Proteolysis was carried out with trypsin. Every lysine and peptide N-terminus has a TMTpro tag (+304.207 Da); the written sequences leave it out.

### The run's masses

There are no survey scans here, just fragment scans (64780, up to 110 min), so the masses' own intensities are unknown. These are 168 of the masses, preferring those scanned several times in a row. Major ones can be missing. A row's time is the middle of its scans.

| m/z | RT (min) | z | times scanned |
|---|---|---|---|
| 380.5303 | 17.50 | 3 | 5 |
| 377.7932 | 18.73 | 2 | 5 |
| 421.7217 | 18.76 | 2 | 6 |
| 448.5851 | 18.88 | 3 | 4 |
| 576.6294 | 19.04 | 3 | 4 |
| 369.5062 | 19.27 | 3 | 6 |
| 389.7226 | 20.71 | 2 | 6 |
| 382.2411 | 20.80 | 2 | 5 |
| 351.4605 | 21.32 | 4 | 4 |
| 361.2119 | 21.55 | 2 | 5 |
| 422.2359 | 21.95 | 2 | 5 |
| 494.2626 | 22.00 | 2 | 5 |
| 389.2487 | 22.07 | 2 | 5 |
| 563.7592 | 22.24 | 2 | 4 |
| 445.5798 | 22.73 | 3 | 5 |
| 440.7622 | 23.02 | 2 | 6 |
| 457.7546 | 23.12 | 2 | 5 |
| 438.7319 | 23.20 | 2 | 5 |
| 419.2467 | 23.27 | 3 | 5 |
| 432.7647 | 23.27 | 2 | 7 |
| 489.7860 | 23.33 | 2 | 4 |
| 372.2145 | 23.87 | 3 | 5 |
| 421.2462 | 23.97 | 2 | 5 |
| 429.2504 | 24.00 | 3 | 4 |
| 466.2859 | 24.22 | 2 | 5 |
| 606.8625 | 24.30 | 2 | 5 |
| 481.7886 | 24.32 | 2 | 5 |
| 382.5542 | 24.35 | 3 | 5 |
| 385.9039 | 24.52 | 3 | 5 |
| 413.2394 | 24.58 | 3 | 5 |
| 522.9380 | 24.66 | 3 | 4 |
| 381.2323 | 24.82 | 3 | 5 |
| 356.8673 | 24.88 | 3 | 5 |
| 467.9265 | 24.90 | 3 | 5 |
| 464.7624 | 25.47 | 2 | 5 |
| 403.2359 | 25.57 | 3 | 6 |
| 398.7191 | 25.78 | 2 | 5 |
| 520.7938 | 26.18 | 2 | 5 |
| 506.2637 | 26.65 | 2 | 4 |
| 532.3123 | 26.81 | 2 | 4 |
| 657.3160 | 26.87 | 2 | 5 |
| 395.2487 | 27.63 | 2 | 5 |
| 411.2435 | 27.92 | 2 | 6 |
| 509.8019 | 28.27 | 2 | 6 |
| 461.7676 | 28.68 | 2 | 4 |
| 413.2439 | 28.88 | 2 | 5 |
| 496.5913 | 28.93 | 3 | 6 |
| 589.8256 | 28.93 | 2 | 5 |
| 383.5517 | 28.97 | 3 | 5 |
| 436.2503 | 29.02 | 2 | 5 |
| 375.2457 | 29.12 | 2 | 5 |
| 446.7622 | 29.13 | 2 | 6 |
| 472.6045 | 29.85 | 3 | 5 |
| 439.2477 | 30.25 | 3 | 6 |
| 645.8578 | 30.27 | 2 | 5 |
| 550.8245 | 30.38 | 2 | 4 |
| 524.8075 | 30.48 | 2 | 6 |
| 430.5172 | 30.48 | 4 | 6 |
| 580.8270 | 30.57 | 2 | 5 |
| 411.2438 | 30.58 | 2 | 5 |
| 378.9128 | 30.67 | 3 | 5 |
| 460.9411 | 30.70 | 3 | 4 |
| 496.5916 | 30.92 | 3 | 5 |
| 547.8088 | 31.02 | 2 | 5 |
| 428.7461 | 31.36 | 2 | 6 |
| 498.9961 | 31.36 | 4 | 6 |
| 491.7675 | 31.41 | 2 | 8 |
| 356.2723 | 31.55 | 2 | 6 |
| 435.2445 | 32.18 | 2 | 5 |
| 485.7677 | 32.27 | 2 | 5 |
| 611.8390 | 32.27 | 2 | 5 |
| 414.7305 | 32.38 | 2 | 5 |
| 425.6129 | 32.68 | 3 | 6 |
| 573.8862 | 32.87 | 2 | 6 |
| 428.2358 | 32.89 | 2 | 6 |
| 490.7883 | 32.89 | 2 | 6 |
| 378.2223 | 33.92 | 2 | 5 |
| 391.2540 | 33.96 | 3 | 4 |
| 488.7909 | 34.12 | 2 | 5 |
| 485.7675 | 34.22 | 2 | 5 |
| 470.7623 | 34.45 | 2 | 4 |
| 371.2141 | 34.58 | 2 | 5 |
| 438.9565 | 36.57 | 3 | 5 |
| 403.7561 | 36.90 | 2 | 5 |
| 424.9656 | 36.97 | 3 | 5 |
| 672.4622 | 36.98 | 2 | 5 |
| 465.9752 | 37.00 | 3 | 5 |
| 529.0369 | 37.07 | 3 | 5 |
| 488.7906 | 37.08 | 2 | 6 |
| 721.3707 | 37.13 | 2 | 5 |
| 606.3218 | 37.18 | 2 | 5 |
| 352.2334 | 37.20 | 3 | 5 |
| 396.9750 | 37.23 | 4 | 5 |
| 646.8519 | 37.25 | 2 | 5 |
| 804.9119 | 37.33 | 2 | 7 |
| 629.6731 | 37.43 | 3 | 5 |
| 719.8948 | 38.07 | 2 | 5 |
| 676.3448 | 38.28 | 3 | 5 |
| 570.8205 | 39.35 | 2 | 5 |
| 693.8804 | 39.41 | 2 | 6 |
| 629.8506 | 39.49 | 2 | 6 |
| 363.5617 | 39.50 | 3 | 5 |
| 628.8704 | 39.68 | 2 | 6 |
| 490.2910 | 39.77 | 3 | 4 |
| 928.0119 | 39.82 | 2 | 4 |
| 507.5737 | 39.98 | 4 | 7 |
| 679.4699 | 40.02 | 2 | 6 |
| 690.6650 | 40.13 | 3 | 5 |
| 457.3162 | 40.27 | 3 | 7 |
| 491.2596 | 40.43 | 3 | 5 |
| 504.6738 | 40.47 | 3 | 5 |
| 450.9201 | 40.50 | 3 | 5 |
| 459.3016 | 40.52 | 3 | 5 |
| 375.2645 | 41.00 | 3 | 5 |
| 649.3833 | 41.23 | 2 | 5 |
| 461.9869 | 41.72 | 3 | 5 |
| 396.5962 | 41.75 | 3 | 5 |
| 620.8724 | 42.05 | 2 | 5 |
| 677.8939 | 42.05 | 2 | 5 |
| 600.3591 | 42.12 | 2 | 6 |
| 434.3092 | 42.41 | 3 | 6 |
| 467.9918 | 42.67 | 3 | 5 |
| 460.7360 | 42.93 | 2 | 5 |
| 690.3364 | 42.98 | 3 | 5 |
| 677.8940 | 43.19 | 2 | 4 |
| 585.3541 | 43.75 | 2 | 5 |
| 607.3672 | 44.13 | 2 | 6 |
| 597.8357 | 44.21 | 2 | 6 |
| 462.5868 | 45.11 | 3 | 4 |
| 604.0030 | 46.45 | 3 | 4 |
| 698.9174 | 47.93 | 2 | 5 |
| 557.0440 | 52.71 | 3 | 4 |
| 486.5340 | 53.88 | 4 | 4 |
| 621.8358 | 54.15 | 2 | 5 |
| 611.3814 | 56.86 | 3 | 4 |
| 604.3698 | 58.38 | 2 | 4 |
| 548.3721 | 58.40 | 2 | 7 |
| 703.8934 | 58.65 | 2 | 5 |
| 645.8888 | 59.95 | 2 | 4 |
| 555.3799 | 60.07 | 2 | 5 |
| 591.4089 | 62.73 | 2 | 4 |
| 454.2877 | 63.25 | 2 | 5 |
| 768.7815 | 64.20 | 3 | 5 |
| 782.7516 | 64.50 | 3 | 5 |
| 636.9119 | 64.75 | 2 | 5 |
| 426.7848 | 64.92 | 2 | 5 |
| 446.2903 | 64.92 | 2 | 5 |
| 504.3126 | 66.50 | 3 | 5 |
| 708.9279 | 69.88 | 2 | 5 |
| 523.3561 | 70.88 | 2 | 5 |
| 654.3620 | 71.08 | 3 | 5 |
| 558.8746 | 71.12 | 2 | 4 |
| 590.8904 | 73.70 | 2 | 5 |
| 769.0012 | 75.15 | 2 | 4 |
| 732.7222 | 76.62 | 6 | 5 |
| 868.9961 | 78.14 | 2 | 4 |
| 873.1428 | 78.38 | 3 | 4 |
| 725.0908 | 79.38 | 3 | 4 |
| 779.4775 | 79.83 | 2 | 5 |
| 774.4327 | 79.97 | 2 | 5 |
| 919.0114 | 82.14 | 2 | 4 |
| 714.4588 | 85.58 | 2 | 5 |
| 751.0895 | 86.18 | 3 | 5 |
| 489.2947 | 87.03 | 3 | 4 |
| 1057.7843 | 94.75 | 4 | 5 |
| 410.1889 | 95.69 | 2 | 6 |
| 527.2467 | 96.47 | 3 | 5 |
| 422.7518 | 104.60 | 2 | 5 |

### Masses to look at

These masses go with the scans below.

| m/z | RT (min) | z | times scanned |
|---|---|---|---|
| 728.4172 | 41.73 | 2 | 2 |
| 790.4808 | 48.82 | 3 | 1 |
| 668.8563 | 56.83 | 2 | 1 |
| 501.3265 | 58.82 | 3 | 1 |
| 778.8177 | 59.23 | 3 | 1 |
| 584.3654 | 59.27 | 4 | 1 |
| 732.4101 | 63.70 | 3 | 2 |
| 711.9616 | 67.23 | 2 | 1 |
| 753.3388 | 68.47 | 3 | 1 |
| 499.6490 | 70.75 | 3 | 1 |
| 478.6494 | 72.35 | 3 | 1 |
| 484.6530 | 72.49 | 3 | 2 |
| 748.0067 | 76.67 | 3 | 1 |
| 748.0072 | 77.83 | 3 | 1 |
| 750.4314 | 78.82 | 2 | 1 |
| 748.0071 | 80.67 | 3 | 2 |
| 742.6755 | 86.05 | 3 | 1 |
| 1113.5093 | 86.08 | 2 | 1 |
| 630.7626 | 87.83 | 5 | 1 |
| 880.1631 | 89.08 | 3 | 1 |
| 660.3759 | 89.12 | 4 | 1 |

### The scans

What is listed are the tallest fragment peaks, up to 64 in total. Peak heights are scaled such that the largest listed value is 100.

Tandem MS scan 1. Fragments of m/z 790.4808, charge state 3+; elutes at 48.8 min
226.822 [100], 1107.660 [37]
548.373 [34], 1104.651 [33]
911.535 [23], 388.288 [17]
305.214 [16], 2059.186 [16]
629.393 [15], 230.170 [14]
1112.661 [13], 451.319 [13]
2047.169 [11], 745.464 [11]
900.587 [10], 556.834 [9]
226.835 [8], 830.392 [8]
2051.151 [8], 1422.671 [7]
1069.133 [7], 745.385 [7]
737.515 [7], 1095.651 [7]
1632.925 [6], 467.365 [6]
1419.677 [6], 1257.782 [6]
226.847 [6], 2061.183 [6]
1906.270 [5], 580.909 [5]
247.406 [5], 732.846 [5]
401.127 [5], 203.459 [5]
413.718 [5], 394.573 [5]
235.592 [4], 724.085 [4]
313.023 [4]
What each peak is: y1 (451.32), y2 (548.37), y5 (1257.78), y5^2+ (629.39), y8 (1632.93), b1 (737.52), b2 (900.59), b4 (1112.66), b4^2+ (556.83), b7^2+ (911.54), whole tag (305.21)
Peptide call: KYPDYNKPK, secure

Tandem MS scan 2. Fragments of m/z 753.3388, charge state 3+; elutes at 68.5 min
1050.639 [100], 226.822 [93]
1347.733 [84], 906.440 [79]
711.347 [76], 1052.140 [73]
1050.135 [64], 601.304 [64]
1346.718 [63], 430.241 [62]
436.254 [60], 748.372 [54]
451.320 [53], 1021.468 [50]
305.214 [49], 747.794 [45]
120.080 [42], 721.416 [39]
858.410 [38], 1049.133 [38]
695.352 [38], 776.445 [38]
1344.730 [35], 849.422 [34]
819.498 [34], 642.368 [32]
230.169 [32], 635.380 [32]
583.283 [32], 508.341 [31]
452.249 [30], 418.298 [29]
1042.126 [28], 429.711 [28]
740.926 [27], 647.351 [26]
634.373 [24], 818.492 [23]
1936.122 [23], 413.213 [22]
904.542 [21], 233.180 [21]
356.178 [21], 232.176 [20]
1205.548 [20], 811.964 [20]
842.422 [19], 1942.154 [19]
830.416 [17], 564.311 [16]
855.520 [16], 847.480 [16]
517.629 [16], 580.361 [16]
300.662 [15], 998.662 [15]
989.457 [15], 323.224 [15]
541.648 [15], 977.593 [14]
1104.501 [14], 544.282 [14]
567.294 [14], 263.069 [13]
What each peak is: y4 (430.24), y5 (544.28), y6 (601.30), y7 (748.37), y8 (849.42), y9 (906.44), y10 (1021.47), b1 (436.25), b2 (583.28), b3 (711.35), b4 (858.41), b5 (989.46), y4-NH3 (413.21), y11-CH4SO (1104.50), y12-CH4SO (1205.55), b3-CH4SO (647.35), a4 (830.42), imm. F (120.08), whole tag (305.21)
Peptide call: MM[Oxidation]QFMTM[Oxidation]DGTFGNPASR, favoured; M[Oxidation]MQFMTM[Oxidation]DGTFGNPASR, outside chance
Positional isomers that this scan does not fully resolve.

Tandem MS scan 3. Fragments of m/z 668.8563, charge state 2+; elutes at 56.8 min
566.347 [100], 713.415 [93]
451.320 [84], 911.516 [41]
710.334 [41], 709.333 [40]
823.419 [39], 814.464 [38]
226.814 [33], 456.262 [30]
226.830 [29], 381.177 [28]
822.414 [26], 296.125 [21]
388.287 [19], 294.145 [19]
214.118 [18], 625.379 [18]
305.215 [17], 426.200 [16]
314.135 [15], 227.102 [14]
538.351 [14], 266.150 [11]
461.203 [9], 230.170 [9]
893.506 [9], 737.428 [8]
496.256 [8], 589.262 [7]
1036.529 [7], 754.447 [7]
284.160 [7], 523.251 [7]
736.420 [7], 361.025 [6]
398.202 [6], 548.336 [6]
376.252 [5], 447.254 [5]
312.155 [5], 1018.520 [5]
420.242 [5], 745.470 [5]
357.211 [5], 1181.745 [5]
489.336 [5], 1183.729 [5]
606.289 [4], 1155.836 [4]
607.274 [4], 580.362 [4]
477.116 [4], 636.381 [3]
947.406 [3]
What each peak is: nothing assigned
Peptide call: not identified

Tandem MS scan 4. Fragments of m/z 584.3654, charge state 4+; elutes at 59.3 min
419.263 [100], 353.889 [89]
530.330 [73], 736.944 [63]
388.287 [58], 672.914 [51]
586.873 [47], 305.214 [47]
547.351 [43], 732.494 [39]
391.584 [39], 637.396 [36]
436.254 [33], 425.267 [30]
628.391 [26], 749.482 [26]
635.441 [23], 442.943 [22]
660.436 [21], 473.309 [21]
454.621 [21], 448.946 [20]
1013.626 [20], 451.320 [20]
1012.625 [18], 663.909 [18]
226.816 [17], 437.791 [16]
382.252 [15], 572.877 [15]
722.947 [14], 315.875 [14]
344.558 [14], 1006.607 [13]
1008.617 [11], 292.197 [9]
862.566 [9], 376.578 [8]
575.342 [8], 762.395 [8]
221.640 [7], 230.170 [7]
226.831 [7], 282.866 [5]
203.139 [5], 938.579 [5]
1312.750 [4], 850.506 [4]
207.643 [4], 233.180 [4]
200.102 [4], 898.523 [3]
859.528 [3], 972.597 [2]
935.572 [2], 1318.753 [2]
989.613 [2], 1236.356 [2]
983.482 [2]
What each peak is: y2 (203.14), y3 (635.44), y4 (749.48), y5 (862.57), b1^2+ (221.64), b2^2+ (437.79), b2^3+ (292.20), b3^2+ (473.31), b3^3+ (315.88), b4^2+ (530.33), b4^3+ (353.89), b5^2+ (586.87), b5^3+ (391.58), b6^2+ (637.40), b6^3+ (425.27), b7^2+ (672.91), b7^3+ (448.95), b8^2+ (736.94), b10^2+ (850.51), y12-NH3^2+ (938.58), b6-H2O^2+ (628.39), b7-H2O^2+ (663.91), int AQ (200.10), int NK (547.35), int INK (660.44), whole tag (305.21)
Peptide call: HKANLTAQINKLA, secure

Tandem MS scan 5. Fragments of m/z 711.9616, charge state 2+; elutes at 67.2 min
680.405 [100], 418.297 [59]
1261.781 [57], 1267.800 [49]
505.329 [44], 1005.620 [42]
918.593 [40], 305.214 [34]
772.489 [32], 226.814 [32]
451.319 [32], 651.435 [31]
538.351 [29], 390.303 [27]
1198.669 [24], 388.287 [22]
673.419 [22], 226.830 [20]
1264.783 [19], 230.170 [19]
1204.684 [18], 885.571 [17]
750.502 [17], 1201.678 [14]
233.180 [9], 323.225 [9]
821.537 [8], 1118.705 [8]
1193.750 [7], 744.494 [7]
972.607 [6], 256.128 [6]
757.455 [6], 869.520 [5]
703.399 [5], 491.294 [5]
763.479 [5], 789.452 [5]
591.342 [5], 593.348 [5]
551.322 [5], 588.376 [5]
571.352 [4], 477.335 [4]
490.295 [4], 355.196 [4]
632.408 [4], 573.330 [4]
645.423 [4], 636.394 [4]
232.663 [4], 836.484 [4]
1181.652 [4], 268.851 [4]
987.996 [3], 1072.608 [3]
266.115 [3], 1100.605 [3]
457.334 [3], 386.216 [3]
What each peak is: y1 (451.32), y2 (538.35), y3 (651.44), y4 (750.50), y5 (821.54), y6 (918.59), y7 (1005.62), b1 (418.30), b2 (505.33), b4 (673.42), b5 (772.49), b6 (885.57), b7 (972.61), a1 (390.30), a2 (477.34), a4 (645.42), a5 (744.49), int SPA (256.13), int SPAV (355.20), whole tag (305.21)
Peptide call: ISPAVLSK, secure

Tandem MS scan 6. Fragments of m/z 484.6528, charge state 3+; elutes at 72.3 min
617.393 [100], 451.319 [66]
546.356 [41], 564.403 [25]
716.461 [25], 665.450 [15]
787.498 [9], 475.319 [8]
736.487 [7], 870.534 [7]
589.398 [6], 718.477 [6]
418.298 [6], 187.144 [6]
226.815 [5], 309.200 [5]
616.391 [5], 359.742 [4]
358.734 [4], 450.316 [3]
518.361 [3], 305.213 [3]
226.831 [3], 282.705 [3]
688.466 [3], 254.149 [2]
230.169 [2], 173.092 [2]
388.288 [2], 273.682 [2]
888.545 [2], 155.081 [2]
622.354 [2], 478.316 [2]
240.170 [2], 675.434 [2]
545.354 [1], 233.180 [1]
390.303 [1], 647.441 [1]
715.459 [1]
What each peak is: y1 (451.32), y2 (564.40), y2^2+ (282.71), y3 (665.45), y4 (736.49), b1 (418.30), b2 (475.32), b3 (546.36), b4 (617.39), b5 (716.46), b6 (787.50), b7 (888.55), y3-H2O (647.44), y4-H2O (718.48), y4-H2O^2+ (359.74), b7-H2O (870.53), a1 (390.30), a3 (518.36), a4 (589.40), a5 (688.47), int AT-H2O (155.08), int AT (173.09), whole tag (305.21)
Peptide call: LGAAVATLK, secure

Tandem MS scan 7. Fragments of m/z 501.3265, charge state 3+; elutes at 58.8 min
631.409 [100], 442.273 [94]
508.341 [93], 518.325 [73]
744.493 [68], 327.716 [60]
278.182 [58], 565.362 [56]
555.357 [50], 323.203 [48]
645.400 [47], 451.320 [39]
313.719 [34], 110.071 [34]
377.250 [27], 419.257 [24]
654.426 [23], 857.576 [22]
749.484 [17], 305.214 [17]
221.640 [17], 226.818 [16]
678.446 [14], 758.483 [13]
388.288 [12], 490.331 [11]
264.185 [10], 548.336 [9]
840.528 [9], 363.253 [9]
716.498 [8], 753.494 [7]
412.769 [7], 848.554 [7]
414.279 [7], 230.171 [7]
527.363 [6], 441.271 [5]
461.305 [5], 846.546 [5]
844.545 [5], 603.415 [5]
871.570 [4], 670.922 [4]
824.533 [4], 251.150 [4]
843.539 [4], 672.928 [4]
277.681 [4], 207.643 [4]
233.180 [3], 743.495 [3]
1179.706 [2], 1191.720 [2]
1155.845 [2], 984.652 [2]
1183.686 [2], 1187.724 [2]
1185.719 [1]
What each peak is: y1 (451.32), y2 (565.36), y3 (678.45), y4 (749.48), y5 (848.55), b1 (442.27), b1^2+ (221.64), b2 (555.36), b2^2+ (278.18), b3 (654.43), b3^2+ (327.72), b4 (753.49), b4^2+ (377.25), b5 (824.53), b5^2+ (412.77), y2-NH3 (548.34), a1 (414.28), a2 (527.36), imm. H (110.07), whole tag (305.21)
Peptide call: HLVVAINK, secure

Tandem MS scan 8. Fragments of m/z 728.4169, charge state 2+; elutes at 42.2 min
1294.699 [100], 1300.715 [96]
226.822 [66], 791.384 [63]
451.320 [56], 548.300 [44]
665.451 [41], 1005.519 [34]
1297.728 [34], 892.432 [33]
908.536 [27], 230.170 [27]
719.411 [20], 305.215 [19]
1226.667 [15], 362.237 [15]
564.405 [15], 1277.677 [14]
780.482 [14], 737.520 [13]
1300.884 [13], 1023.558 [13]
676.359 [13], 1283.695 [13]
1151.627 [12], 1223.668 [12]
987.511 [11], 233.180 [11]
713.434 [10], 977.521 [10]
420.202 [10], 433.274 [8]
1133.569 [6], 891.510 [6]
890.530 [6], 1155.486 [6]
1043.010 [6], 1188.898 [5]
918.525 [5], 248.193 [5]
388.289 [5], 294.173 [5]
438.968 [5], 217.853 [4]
What each peak is: y1 (451.32), y2 (564.41), y3 (665.45), y4 (780.48), y5 (908.54), y6 (1023.56), b1 (362.24), b2 (433.27), b3 (548.30), b4 (676.36), b5 (791.38), b6 (892.43), b7 (1005.52), y5-H2O (890.53), y5-NH3 (891.51), b7-H2O (987.51), a7 (977.52), p-H2O^2+ (719.41), whole tag (305.22)
Peptide call: GADQDTIK, secure

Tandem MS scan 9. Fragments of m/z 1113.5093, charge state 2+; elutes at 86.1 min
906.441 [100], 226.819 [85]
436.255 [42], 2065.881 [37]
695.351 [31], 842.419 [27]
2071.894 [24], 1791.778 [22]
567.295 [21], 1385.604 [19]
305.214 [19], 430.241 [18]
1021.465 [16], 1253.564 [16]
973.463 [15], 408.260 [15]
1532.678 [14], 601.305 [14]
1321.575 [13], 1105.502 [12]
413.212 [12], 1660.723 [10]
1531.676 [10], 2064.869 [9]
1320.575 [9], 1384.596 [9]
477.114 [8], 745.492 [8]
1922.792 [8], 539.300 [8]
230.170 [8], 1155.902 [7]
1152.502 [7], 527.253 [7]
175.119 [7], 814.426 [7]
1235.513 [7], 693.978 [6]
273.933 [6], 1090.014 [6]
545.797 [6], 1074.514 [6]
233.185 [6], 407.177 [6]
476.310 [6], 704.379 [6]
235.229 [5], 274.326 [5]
What each peak is: y1 (175.12), y4 (430.24), y6 (601.31), y9 (906.44), y10 (1021.47), y11 (1152.50), y12 (1253.56), y13 (1384.60), y14 (1531.68), b1 (436.26), b2 (567.30), b3 (695.35), b4 (842.42), b5 (973.46), b6 (1074.51), b8 (1320.58), y4-NH3 (413.21), y5-NH3 (527.25), a1 (408.26), a2 (539.30), a4 (814.43), int MQF (407.18), whole tag (305.21), b8 isotope (1321.58), y14 isotope (1532.68)
Peptide call: MMQFMTMDGTFGNPASR, secure

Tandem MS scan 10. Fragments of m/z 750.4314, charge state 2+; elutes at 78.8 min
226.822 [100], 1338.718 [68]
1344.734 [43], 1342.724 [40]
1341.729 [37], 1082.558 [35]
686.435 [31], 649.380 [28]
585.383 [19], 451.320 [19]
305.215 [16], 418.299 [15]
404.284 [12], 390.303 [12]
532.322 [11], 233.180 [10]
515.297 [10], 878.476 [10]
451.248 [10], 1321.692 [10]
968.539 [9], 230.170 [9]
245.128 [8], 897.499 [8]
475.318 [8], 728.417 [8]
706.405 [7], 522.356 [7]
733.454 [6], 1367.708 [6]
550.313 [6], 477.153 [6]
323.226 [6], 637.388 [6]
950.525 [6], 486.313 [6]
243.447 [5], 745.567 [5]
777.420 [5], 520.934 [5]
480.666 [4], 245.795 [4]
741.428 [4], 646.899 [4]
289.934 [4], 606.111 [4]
What each peak is: y4 (532.32), y7 (777.42), y8 (878.48), y10 (1082.56), b1 (418.30), b2 (475.32), b6 (897.50), b7 (968.54), y4-NH3 (515.30), b7-H2O (950.53), a1 (390.30), p-H2O^2+ (741.43), whole tag (305.22)
Peptide call: IGFTSSAPFIR, secure

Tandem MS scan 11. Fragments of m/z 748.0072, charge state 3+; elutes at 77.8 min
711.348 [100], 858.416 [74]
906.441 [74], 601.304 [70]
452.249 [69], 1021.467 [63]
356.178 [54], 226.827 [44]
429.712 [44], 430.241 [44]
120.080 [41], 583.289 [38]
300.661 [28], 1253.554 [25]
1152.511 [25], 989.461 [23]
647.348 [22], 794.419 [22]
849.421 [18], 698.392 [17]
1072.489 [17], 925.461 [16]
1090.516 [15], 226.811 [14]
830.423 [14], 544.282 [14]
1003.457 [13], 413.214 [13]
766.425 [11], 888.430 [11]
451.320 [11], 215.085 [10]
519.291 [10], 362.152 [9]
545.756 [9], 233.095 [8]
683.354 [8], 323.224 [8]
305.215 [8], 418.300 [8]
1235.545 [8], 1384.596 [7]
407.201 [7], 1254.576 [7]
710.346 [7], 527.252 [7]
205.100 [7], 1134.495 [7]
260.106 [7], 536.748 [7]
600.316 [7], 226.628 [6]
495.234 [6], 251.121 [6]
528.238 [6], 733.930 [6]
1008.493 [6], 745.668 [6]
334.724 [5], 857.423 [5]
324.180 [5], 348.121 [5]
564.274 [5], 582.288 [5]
Against scan 9, this peptide measures about 16.00 Da heavier. Shared peaks include scan 9's y4, y6, y9, y10, y11, y12 and y13. Moved by the same mass: that scan's b1 to 452.25, b2 to 583.29, b3 to 711.35, b4 to 858.42, b5 to 989.46.
What each peak is: y4 (430.24), y5 (544.28), y6 (601.30), y8 (849.42), y9 (906.44), y10 (1021.47), y11 (1152.51), y12 (1253.55), y13 (1384.60), b1 (452.25), b2 (583.29), b3 (711.35), b4 (858.42), b5 (989.46), y4-NH3 (413.21), y5-NH3 (527.25), y9-H2O (888.43), y10-H2O (1003.46), y11-H2O (1134.50), y12-H2O (1235.55), b2-CH4SO (519.29), b3-CH4SO (647.35), b4-CH4SO (794.42), b5-CH4SO (925.46), b6-H2O (1072.49), a3 (683.35), a4 (830.42), int MT-CO (205.10), int MT-H2O (215.09), int MT (233.10), int MQ (260.11), int TMD (348.12), imm. F (120.08), whole tag (305.22)
Peptide call: M[Oxidation]MQFMTMDGTFGNPASR, secure

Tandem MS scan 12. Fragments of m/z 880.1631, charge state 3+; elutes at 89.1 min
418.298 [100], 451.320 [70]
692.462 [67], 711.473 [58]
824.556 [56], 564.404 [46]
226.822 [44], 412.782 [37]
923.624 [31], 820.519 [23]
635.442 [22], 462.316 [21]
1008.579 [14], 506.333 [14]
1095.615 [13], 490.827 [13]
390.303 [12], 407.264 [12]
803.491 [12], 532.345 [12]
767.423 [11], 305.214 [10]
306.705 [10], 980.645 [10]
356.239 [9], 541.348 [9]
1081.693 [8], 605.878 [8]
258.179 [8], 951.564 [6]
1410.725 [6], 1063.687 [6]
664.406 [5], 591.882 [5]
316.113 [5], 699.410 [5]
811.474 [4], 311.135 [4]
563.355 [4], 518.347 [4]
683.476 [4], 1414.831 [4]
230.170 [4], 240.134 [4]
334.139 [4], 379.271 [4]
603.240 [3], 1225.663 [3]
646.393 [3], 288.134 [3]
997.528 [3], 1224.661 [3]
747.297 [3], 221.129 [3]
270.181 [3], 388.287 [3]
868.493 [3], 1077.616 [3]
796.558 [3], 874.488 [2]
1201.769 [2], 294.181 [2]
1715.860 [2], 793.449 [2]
What each peak is: y1 (451.32), y2 (564.40), y3 (635.44), y4 (692.46), y5 (820.52), y6 (951.56), y7 (1008.58), y8 (1095.62), y9 (1224.66), y11 (1410.73), y14 (1715.86), b1 (418.30), b4 (711.47), b5 (824.56), b6 (923.62), b7 (980.65), b8 (1081.69), b11 (1414.83), y5-NH3 (803.49), b8-H2O (1063.69), a1 (390.30), a4 (683.48), a5 (796.56), p-NH3^3+ (874.49), int LVG (270.18), int PPV (294.18), int GEE (316.11), int FGE (334.14), int PPVL (407.26), int PPVLV (506.33), int PPVLVG (563.36), whole tag (305.21), y9 isotope (1225.66)
Peptide call: LPPVLVGTFGEESGMQGALK, secure

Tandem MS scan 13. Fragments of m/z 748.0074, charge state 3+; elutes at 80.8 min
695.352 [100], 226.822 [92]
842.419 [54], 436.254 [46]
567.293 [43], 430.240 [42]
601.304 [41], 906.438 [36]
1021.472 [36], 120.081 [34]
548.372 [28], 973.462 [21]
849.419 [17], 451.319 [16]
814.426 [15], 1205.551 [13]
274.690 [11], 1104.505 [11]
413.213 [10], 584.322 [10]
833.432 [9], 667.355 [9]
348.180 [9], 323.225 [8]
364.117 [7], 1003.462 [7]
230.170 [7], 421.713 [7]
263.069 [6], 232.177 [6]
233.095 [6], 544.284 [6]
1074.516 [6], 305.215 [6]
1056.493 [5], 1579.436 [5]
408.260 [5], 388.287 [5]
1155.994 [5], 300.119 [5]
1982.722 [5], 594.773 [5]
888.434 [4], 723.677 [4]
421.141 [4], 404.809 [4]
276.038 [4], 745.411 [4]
The same precursor as scan 11, but 3 min later. A modification may sit on another residue here, which would move the fragments between the two sites. Recurring here: scan 11's y4, y5, y6, y8, y9 and y10.
What each peak is: y4 (430.24), y5 (544.28), y6 (601.30), y8 (849.42), y9 (906.44), y10 (1021.47), b1 (436.25), b2 (567.29), b3 (695.35), b4 (842.42), b5 (973.46), b6 (1074.52), y4-NH3 (413.21), y9-H2O (888.43), y10-H2O (1003.46), y11-CH4SO (1104.51), y12-CH4SO (1205.55), b6-H2O (1056.49), a1 (408.26), a3 (667.36), a4 (814.43), int MT (233.10), int M[Oxidation]D (263.07), int TM[Oxidation]D (364.12), int TM[Oxidation]DG (421.14), imm. F (120.08), whole tag (305.22)
Peptide call: MMQFMTM[Oxidation]DGTFGNPASR, secure

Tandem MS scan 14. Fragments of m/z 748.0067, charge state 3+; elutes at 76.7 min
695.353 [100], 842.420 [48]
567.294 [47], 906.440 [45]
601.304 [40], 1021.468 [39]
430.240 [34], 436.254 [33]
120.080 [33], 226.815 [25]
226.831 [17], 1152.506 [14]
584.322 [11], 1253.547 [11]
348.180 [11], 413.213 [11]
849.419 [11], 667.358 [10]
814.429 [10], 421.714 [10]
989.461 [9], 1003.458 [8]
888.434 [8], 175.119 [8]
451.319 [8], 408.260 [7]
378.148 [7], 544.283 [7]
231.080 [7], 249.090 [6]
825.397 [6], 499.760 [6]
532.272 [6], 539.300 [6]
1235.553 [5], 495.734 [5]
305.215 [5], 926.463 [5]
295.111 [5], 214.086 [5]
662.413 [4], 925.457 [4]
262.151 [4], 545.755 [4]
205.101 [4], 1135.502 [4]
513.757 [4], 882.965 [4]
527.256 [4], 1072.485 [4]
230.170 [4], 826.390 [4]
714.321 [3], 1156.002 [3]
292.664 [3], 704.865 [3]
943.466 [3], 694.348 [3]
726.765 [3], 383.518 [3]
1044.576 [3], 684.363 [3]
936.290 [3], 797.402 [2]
The same precursor as scan 11. A modification may sit on another residue here, which would move the fragments between the two sites. Recurring here: that scan's y4, y5, y6, y8, y9, y10, y11 and y12.
What each peak is: y1 (175.12), y2 (262.15), y4 (430.24), y5 (544.28), y6 (601.30), y8 (849.42), y9 (906.44), y10 (1021.47), y11 (1152.51), y12 (1253.55), b1 (436.25), b2 (567.29), b3 (695.35), b4 (842.42), b5 (989.46), y4-NH3 (413.21), y5-NH3 (527.26), y9-H2O (888.43), y10-H2O (1003.46), y12-H2O (1235.55), b4-NH3 (825.40), b5-CH4SO (925.46), b6-H2O (1072.49), a1 (408.26), a2 (539.30), a3 (667.36), a4 (814.43), int M[Oxidation]T-H2O (231.08), int M[Oxidation]T (249.09), int FM[Oxidation] (295.11), imm. F (120.08), whole tag (305.22), b5-CH4SO isotope (926.46)
Peptide call: MMQFM[Oxidation]TMDGTFGNPASR, secure

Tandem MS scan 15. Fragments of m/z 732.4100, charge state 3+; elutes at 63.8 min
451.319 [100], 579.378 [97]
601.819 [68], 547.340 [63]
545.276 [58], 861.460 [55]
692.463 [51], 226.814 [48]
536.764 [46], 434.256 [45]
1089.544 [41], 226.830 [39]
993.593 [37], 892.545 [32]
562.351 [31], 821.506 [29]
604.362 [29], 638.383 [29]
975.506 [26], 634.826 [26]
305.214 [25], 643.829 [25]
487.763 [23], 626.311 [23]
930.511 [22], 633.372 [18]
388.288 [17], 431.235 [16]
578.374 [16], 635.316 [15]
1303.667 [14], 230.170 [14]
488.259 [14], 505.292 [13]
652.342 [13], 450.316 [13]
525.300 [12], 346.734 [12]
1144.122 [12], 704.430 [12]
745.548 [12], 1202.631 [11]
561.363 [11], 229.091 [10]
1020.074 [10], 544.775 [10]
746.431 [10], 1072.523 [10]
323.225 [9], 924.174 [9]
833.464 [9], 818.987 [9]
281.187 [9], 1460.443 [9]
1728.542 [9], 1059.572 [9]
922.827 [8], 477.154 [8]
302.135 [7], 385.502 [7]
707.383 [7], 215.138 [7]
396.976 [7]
What each peak is: y1 (451.32), y2 (579.38), y3 (692.46), y3^2+ (346.73), y4 (821.51), y5 (892.55), y6 (993.59), b1 (434.26), b2 (547.34), b3 (604.36), b5 (861.46), b6 (975.51), b7 (1089.54), b8 (1202.63), y2-H2O (561.36), y2-NH3 (562.35), b7-NH3 (1072.52), a5 (833.46), int LT (215.14), int NN (229.09), int TAE (302.14), whole tag (305.21)
Peptide call: EIGEQNNLTAEIQK, secure

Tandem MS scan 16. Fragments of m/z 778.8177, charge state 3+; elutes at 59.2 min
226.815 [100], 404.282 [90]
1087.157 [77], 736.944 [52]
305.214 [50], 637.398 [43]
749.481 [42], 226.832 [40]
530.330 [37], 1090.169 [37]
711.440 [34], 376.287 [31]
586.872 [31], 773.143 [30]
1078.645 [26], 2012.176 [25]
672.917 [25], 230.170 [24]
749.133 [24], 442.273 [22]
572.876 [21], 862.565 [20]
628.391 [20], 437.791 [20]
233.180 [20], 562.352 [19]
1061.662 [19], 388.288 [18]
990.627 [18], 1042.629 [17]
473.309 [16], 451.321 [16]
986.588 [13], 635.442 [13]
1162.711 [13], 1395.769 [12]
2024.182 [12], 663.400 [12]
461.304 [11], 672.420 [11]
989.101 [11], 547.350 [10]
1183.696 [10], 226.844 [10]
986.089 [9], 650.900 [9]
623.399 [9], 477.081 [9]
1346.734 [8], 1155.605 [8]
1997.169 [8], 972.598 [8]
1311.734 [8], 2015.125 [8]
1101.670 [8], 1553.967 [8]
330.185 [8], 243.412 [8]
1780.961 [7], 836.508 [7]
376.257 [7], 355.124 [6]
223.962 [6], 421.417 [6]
Same neutral mass as scan 4, at another charge and at about the same time. Shared peaks include scan 4's b4^2+, b5^2+, b6^2+, b7^2+, b8^2+, y3, y4 and y5.
What each peak is: y3 (635.44), y4 (749.48), y5 (862.57), y6 (990.63), y7 (1061.66), y8 (1162.71), b1 (442.27), b2^2+ (437.79), b3^2+ (473.31), b4^2+ (530.33), b5^2+ (586.87), b6^2+ (637.40), b7^2+ (672.92), b8^2+ (736.94), b4-NH3 (1042.63), b6-H2O^2+ (628.39), p-NH3^3+ (773.14), whole tag (305.21)
Peptide call: HKANLTAQINKLA, secure

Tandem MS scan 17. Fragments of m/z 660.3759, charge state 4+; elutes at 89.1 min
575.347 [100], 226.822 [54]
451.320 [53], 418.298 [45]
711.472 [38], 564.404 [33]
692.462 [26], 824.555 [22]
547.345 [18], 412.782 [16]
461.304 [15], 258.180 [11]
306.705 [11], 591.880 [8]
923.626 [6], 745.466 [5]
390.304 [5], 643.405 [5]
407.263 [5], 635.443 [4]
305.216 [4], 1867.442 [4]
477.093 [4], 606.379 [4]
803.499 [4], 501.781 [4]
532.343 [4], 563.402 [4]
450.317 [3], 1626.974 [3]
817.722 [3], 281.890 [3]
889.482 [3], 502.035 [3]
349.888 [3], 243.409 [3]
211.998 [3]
The same neutral mass as scan 12, at another charge and at about the same time. Recurring here: scan 12's b1, b4, b5, b6, y1, y2, y3 and y4.
What each peak is: y1 (451.32), y2 (564.40), y3 (635.44), y4 (692.46), b1 (418.30), b4 (711.47), b5 (824.56), b6 (923.63), y5-NH3 (803.50), a1 (390.30), int PPVL (407.26), whole tag (305.22)
Peptide call: LPPVLVGTFGEESGMQGALK, probable

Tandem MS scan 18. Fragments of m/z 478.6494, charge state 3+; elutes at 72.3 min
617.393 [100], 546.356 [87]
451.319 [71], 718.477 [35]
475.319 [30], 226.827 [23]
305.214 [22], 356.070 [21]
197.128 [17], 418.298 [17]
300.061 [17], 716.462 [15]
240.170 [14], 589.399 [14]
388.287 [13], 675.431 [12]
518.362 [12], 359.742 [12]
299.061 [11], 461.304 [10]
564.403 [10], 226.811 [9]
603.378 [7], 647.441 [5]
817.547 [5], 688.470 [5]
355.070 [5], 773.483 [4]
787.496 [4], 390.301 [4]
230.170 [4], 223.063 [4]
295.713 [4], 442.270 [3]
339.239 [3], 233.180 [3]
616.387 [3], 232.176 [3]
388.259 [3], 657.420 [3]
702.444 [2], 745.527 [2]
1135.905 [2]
Against scan 6, the neutral mass is about 18.01 Da lighter. Shared peaks include scan 6's b1, b2, b3, b4, b5, b6, y1 and y2. Shifted by that mass: scan 6's y3 to 647.44, y4 to 718.48.
What each peak is: y1 (451.32), y2 (564.40), y3 (647.44), y4 (718.48), y4^2+ (359.74), y5 (817.55), b1 (418.30), b2 (475.32), b3 (546.36), b4 (617.39), b5 (716.46), b6 (787.50), a1 (390.30), a3 (518.36), a4 (589.40), a5 (688.47), int T[Dehydrated]L (197.13), whole tag (305.21)
Peptide call: LGAAVAT[Dehydrated]LK, probable

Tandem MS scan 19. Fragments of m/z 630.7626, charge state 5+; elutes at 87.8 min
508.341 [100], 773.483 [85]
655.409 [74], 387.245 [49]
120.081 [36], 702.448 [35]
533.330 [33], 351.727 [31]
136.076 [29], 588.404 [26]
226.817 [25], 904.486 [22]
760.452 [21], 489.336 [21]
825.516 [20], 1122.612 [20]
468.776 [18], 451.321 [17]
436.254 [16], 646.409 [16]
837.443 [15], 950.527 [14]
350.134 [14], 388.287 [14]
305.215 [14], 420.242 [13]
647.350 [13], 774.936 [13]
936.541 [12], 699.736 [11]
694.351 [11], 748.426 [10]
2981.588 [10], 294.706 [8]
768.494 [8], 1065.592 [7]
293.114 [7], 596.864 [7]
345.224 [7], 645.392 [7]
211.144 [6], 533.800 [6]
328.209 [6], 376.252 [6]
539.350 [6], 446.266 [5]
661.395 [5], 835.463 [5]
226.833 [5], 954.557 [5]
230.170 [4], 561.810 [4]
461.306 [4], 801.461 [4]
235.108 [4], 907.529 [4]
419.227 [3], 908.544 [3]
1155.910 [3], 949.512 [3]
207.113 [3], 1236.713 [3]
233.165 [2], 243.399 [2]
What each peak is: y3 (345.22), y6 (694.35), y8 (904.49), y11^2+ (774.94), y14^3+ (748.43), y16^3+ (835.46), b1 (420.24), b2 (533.33), b3 (646.41), b4 (760.45), b8^2+ (801.46), imm. F (120.08), whole tag (305.22)
Peptide call: DLLNFFDKPKDPLSFDAVR, secure
Apparently also in the isolation window: ALVNAYEGLFGK [z=3] - y1 (451.32), b2 (489.34), y2 (508.34), b3 (588.40), y3 (655.41), b4 (702.45), y4 (768.49), b5 (773.48), y5 (825.52), b6 (936.54), y6 (954.56), b7 (1065.59), b8 (1122.61)

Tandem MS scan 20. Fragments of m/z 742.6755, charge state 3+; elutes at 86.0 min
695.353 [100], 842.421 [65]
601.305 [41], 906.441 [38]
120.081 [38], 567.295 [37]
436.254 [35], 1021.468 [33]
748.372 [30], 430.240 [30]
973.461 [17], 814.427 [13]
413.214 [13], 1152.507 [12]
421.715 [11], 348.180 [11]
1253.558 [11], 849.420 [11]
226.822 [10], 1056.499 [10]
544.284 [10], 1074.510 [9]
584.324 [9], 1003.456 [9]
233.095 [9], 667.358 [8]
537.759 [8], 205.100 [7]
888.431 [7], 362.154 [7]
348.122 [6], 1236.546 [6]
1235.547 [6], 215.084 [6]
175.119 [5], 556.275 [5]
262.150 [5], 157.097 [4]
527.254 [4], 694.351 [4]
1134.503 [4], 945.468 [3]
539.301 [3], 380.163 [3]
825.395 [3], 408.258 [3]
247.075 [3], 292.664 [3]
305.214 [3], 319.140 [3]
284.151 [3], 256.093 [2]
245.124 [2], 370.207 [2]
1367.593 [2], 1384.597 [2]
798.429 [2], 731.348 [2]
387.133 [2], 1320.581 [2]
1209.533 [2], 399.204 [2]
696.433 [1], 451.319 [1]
The same neutral mass as scan 9, in a different charge state and at about the same time. Recurring here: that scan's y1, y4, y6, y9, y10, y11, y12 and y13.
What each peak is: y1 (175.12), y2 (262.15), y4 (430.24), y5 (544.28), y6 (601.31), y7 (748.37), y8 (849.42), y9 (906.44), y10 (1021.47), y11 (1152.51), y12 (1253.56), y13 (1384.60), b1 (436.25), b2 (567.30), b3 (695.35), b4 (842.42), b5 (973.46), b6 (1074.51), b8 (1320.58), y2-NH3 (245.12), y4-NH3 (413.21), y5-NH3 (527.25), y7-NH3 (731.35), y9-H2O (888.43), y10-H2O (1003.46), y11-H2O (1134.50), y12-H2O (1235.55), b4-NH3 (825.40), b6-H2O (1056.50), a1 (408.26), a2 (539.30), a3 (667.36), a4 (814.43), a5 (945.47), int MT-CO (205.10), int MT-H2O (215.08), int MT (233.10), int MD (247.08), int FGN (319.14), int TMD (348.12), int FMT-H2O (362.15), int FMT (380.16), imm. F (120.08), whole tag (305.21), y12-H2O isotope (1236.55)
Peptide call: MMQFMTMDGTFGNPASR, secure

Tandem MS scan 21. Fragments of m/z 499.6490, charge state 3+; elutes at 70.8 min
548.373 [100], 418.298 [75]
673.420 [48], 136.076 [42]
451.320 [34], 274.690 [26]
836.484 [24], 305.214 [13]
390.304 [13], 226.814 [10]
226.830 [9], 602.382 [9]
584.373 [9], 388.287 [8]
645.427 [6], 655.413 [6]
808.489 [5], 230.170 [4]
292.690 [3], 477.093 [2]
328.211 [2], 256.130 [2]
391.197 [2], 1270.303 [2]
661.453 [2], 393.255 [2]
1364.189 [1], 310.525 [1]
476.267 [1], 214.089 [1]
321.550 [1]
What each peak is: y1 (451.32), y2 (548.37), y2^2+ (274.69), y3 (661.45), b1 (418.30), b3 (602.38), b4 (673.42), b5 (836.48), b3-H2O (584.37), b4-H2O (655.41), a1 (390.30), a4 (645.43), a5 (808.49), int PSA (256.13), imm. Y (136.08), whole tag (305.21)
Peptide call: IPSAYIPK, secure

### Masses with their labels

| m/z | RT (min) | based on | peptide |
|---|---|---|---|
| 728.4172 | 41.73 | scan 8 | GADQDTIK |
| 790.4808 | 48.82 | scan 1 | KYPDYNKPK |
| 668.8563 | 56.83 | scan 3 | unlabelled |
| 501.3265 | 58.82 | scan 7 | HLVVAINK |
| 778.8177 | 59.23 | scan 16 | HKANLTAQINKLA |
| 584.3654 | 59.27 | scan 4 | HKANLTAQINKLA |
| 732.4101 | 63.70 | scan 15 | EIGEQNNLTAEIQK |
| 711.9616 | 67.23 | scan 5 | ISPAVLSK |
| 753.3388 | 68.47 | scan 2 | MM[Oxidation]QFMTM[Oxidation]DGTFGNPASR (site uncertain) |
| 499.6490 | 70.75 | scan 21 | IPSAYIPK |
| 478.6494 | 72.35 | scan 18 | LGAAVAT[Dehydrated]LK |
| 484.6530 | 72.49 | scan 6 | LGAAVATLK |
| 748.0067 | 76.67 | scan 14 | MMQFM[Oxidation]TMDGTFGNPASR |
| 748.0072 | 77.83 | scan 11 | M[Oxidation]MQFMTMDGTFGNPASR |
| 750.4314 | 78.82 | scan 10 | IGFTSSAPFIR |
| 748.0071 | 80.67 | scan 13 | MMQFMTM[Oxidation]DGTFGNPASR |
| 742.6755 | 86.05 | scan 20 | MMQFMTMDGTFGNPASR |
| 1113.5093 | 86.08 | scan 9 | MMQFMTMDGTFGNPASR |
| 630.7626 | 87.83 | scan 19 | DLLNFFDKPKDPLSFDAVR |
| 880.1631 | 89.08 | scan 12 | LPPVLVGTFGEESGMQGALK |
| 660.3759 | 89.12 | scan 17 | LPPVLVGTFGEESGMQGALK |